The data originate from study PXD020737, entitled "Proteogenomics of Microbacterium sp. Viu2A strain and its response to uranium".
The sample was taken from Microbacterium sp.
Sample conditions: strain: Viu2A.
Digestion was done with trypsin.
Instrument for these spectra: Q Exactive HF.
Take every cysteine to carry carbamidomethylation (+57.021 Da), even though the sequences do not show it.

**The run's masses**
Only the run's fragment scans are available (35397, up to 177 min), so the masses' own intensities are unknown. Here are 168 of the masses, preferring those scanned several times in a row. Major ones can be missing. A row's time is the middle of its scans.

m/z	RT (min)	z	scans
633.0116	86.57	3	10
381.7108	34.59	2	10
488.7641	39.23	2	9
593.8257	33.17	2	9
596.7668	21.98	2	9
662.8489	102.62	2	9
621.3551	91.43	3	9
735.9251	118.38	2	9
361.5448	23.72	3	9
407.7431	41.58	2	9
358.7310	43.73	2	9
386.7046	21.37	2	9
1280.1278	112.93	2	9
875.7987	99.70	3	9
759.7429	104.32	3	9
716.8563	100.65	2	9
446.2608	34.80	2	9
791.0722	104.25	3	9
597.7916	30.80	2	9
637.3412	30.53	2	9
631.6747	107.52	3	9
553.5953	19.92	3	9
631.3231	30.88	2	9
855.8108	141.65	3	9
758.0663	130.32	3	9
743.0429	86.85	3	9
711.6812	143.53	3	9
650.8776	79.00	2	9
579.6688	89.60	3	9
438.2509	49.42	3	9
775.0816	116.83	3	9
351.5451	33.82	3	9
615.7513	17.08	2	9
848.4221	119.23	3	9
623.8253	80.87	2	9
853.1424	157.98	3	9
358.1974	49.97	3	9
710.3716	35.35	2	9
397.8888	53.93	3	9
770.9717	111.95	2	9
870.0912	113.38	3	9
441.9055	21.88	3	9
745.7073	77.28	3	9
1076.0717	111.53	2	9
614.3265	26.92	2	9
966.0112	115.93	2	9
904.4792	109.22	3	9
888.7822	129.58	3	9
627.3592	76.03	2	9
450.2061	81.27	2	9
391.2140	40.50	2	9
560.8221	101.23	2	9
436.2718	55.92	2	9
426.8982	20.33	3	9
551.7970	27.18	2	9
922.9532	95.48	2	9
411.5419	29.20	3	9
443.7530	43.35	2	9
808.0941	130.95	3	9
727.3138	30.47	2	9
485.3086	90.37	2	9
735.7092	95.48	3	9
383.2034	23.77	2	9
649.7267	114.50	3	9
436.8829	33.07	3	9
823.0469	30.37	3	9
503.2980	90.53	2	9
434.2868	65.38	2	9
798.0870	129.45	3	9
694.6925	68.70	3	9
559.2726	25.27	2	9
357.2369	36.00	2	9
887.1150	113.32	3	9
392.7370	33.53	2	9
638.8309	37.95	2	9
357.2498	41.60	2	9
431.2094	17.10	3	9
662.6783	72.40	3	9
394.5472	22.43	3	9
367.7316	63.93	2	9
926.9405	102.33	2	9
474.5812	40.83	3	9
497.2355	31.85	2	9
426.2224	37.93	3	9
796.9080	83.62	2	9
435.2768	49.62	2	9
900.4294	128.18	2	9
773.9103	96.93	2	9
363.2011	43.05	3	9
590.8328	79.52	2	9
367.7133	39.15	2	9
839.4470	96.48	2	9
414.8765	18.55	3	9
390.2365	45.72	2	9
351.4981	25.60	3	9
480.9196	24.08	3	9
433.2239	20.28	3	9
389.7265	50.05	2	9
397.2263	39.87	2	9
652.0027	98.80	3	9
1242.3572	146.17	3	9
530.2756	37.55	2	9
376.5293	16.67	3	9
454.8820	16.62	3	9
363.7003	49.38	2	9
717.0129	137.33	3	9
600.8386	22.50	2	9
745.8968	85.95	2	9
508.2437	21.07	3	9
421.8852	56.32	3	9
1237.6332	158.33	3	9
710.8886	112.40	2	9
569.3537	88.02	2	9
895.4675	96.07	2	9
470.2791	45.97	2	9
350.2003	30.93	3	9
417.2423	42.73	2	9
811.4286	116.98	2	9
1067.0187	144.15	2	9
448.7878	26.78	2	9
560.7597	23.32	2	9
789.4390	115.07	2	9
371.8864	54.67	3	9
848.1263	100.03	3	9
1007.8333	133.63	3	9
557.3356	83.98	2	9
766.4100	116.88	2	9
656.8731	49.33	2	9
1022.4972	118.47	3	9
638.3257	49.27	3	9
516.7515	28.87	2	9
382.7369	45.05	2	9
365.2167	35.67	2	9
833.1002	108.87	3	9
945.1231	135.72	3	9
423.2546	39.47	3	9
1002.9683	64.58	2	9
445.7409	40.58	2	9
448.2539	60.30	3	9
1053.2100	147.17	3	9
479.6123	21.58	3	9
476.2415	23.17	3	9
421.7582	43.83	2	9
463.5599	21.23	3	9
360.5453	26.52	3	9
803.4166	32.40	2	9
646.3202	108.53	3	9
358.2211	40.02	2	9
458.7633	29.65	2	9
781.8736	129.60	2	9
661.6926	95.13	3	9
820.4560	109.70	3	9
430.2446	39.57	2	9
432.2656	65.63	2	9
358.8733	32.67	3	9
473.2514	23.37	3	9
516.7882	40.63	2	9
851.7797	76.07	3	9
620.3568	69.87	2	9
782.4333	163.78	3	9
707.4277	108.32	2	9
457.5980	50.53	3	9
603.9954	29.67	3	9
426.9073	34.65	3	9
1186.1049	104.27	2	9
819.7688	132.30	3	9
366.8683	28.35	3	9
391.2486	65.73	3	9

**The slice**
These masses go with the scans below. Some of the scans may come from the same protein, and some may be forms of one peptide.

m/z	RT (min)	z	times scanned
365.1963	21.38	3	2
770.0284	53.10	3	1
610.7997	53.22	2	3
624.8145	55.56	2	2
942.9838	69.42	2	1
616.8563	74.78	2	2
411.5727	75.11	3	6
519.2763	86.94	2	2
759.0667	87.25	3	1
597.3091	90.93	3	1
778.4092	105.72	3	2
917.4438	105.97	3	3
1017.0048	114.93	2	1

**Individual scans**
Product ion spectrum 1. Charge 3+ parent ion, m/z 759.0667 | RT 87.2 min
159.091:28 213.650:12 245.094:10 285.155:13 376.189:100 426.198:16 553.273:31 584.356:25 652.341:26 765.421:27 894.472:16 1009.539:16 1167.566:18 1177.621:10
Shortlist:
  VRQTVPAAADVSWELVYQSR - 90%
Labelled peaks: 553.273 y4 | 652.341 y5 +V | 765.421 y6 +L | 894.472 y7 +E | 1167.566 y9 +SW | 584.356 b5 | 1009.539 b10 | 1177.621 b12-H2O | 426.198 int. PAAAD | 159.091 W immonium

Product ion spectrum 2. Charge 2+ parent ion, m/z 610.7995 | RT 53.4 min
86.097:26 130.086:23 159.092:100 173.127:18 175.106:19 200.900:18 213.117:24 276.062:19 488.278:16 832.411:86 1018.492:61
Shortlist:
  TTWNTEELAR - 90%
Labelled peaks: 488.278 y4 | 832.411 y7 +NTE | 1018.492 y8 +W | 175.106 a2 | 86.097 L/I immonium | 159.092 W immonium

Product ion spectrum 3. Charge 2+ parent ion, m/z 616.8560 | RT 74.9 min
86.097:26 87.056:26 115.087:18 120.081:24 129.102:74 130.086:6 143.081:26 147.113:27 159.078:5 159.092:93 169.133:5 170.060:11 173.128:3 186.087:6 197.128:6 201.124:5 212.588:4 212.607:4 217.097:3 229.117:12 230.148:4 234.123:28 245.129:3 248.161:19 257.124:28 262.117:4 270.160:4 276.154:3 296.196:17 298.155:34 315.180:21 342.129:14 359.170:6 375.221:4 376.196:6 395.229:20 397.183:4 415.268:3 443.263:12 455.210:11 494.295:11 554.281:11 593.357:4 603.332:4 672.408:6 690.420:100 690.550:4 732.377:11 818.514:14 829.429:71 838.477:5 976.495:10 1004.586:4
Shortlist:
  LDWKPVVFTK - 99%
Labelled peaks: 147.113 y1 +K | 248.161 y2 +T | 395.229 y3 +F | 494.295 y4 +V | 593.357 y5 +V | 690.420 y6 +P | 818.514 y7 +K | 1004.586 y8 +W | 229.117 b2 +LD | 838.477 b7 | 129.102 y1-H2O | 130.086 y1-NH3 | 230.148 y2-H2O | 672.408 y6-H2O | 397.183 b3-H2O | 201.124 a2 | 169.133 int. PV-CO | 197.128 int. PV | 296.196 int. PVV | 315.180 int. WK | 443.263 int. PVVF | 86.097 L/I immonium | 120.081 F immonium | 159.092 W immonium
Another precursor seems to contribute: AANFPEDLVEK (2+, m/z 616.81): 143.081 b2 | 257.124 b3 | 276.154 y2 | 375.221 y3 | 603.332 y5 | 732.377 y6 | 829.429 y7 | 976.495 y8

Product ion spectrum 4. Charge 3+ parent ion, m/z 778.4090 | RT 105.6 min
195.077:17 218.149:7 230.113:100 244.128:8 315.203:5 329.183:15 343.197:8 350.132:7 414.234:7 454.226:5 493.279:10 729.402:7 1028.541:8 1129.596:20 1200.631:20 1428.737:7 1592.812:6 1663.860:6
Shortlist:
  TQVSGVVAYDLATGELHVFQAK - 90%
Labelled peaks: 218.149 y2 +AK | 493.279 y4 +FQ | 729.402 y6 +HV | 1028.541 y9 +GEL | 1129.596 y10 +T | 1200.631 y11 +A | 1428.737 y13 +DL | 230.113 b2 +TQ | 329.183 b3 +V | 244.128 int. VSG | 343.197 int. VSGV | 350.132 int. AYD

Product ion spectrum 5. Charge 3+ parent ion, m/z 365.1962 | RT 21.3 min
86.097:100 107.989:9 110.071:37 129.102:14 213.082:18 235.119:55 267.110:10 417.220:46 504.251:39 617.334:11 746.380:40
Shortlist:
  LPHELSGGQR - 90%
Labelled peaks: 417.220 y4 | 504.251 y5 +S | 617.334 y6 +L | 746.380 y7 +E | 235.119 int. PH | 267.110 int. HE | 86.097 L/I immonium | 110.071 H immonium

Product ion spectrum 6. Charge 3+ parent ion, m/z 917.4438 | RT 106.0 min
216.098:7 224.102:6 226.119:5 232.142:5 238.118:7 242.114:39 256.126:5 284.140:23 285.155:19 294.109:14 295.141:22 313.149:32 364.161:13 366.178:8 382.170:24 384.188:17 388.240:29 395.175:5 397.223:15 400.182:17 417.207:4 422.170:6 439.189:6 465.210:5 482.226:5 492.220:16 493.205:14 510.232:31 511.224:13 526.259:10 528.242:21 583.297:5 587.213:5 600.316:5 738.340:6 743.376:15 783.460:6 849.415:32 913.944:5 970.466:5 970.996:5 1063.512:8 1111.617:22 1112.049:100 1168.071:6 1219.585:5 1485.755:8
Shortlist:
  SGPASQPWLEPDVCDVIGELPDRGR - 99%
Labelled peaks: 232.142 y2 +GR | 388.240 y3 +R | 600.316 y5 +PD | 1111.617 y10 | 1485.755 y13 +VCD | 743.376 y13 2+ | 849.415 y15 2+ +PD | 913.944 y16 2+ +E | 970.466 y17 2+ +L | 1063.512 y18 2+ +W | 1112.049 y19 2+ +P | 1219.585 y21 2+ +SQ | 242.114 b3 +SGP | 313.149 b4 +A | 400.182 b5 +S | 528.242 b6 +Q | 583.297 y5-NH3 | 224.102 b3-H2O | 295.141 b4-H2O | 382.170 b5-H2O | 510.232 b6-H2O | 511.224 b6-NH3 | 285.155 a4 | 216.098 int. SQ | 226.119 int. QP | 284.140 int. PW | 384.188 int. PASQ | 397.223 int. PWL | 587.213 int. PDVCD | 738.340 int. PWLEPD

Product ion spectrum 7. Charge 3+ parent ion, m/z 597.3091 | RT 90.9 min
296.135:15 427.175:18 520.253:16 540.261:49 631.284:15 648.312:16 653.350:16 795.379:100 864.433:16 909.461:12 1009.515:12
Shortlist:
  TGHMILQTLFQNCVK - 99%
Labelled peaks: 520.253 y4 | 648.312 y5 +Q | 795.379 y6 +F | 1009.515 y8 +TL | 296.135 b3 +TGH | 427.175 b4 +M | 540.261 b5 +I | 653.350 b6 +L | 631.284 y5-NH3 | 864.433 b8-H2O

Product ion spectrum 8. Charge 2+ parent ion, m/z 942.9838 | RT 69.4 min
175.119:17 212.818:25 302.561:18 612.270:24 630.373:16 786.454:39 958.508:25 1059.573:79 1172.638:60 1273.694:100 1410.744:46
Shortlist:
  TTSNAHTLTGDGVGIVWR - 90%
Labelled peaks: 175.119 y1 +R | 630.373 y5 | 786.454 y7 +GV | 958.508 y9 +GD | 1059.573 y10 +T | 1172.638 y11 +L | 1273.694 y12 +T | 1410.744 y13 +H | 612.270 b6

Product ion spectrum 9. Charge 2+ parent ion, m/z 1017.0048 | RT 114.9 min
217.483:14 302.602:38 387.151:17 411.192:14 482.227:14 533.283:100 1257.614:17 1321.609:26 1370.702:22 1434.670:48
Shortlist:
  EAIDAVIDLENM(+15.99)GLPFNR - 60%
Labelled peaks: 533.283 y4 | 1321.609 y11 | 1370.702 y12-CH4SO | 411.192 b4-H2O | 482.227 b5-H2O

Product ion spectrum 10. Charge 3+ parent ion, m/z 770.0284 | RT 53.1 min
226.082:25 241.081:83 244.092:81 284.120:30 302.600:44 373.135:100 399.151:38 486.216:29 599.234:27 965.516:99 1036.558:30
Shortlist:
  (+42.01)-SENLSTAPADDEAPSAHAIQNK - 60%
Labelled peaks: 965.516 y9 | 1036.558 y10 +A | 373.135 b3 +(+42.01)-SEN | 486.216 b4 +L | 241.081 b2-H2O | 226.082 int. EN-H2O | 244.092 int. EN | 399.151 int. PADD | 599.234 int. PADDEA

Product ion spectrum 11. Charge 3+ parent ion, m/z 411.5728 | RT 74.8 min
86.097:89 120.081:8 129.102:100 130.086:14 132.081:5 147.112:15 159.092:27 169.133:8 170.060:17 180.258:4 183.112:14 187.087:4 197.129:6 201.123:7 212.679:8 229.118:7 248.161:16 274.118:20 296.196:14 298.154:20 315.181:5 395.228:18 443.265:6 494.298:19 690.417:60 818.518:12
The same neutral mass as scan 3, at another charge and at about the same time. Recurring here: scan 3's b2, y1, y2, y3, y4, y6 and y7.
Shortlist:
  LDWKPVVFTK - 99%
Labelled peaks: 147.112 y1 +K | 248.161 y2 +T | 395.228 y3 +F | 494.298 y4 +V | 690.417 y6 +PV | 818.518 y7 +K | 229.118 b2 +LD | 129.102 y1-H2O | 130.086 y1-NH3 | 201.123 a2 | 169.133 int. PV-CO | 197.129 int. PV | 296.196 int. PVV | 315.181 int. WK | 443.265 int. PVVF | 86.097 L/I immonium | 120.081 F immonium | 159.092 W immonium

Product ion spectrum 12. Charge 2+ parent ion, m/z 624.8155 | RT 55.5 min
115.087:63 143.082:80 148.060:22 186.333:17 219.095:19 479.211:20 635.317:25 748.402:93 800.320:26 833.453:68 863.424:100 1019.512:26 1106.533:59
Shortlist:
  AASGVDLRPYAE - 99%
Labelled peaks: 148.060 y1 +E | 219.095 y2 +A | 479.211 y4 +PY | 635.317 y5 +R | 748.402 y6 +L | 863.424 y7 +D | 1019.512 y9 +GV | 1106.533 y10 +S | 143.082 b2 +AA | 115.087 a2

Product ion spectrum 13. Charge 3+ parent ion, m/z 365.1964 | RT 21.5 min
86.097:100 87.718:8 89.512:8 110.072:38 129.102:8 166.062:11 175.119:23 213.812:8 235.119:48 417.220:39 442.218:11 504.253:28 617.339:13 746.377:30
Same precursor as scan 5 and at about the same time. The peaks in common include scan 5's y4, y5, y6 and y7.
Shortlist:
  LPHELSGGQR - 99%
Labelled peaks: 175.119 y1 +R | 417.220 y4 +GGQ | 504.253 y5 +S | 617.339 y6 +L | 746.377 y7 +E | 442.218 y8 2+ +H | 235.119 int. PH | 86.097 L/I immonium | 110.072 H immonium

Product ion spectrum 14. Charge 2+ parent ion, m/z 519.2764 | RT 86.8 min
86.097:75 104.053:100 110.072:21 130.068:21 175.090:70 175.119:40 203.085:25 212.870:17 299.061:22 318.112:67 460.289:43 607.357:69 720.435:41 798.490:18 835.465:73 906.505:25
Shortlist:
  MADLFTAIR - 99%
Labelled peaks: 175.119 y1 +R | 460.289 y4 +TAI | 607.357 y5 +F | 720.435 y6 +L | 835.465 y7 +D | 906.505 y8 +A | 203.085 b2 +MA | 318.112 b3 +D | 175.090 a2 | 86.097 L/I immonium | 104.053 M immonium

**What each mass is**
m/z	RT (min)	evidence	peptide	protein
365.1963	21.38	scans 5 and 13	LPHELSGGQR	ABC transporter ATP-binding protein (A0AAD3X2K3)
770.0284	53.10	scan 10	(+42.01)-SENLSTAPADDEAPSAHAIQNK (uncertain)	leuS, if the peptide is right
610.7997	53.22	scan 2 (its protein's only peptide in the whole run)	TTWNTEELAR	DUF2255 family protein (A0AAD3X5R1) (rests on one peptide)
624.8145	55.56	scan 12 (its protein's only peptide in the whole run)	AASGVDLRPYAE	Cupin domain-containing protein (A0ACD4B4Y7) (rests on one peptide)
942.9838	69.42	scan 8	TTSNAHTLTGDGVGIVWR	sdhA
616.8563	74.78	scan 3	LDWKPVVFTK	sdhA
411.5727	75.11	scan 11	LDWKPVVFTK	sdhA
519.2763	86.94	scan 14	MADLFTAIR	trpA
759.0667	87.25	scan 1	VRQTVPAAADVSWELVYQSR	Ferrochelatase (A0ACD4B174)
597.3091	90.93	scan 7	TGHMILQTLFQNCVK	sdhA
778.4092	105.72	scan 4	TQVSGVVAYDLATGELHVFQAK	sdhA
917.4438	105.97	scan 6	SGPASQPWLEPDVCDVIGELPDRGR	Ferrochelatase (A0ACD4B174)
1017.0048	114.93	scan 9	EAIDAVIDLENM(+15.99)GLPFNR (uncertain)	sdhA, if the peptide is right

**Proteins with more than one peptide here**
- Scans 1 and 6: 2 peptides of Ferrochelatase (NMQ05_09365, A0ACD4B174, Microbacterium maritypicum). These scans cover residues 248-292 of its 394 residues.
- Scans 3, 4, 7, 8 and 11: 4 peptides of Succinate dehydrogenase flavoprotein subunit (sdhA, A0A4Y4B7Z2, Microbacterium maritypicum). These scans cover residues 151-165, 189-210, 225-242 and 584-593 of its 608 residues. Scan 9 may belong here too.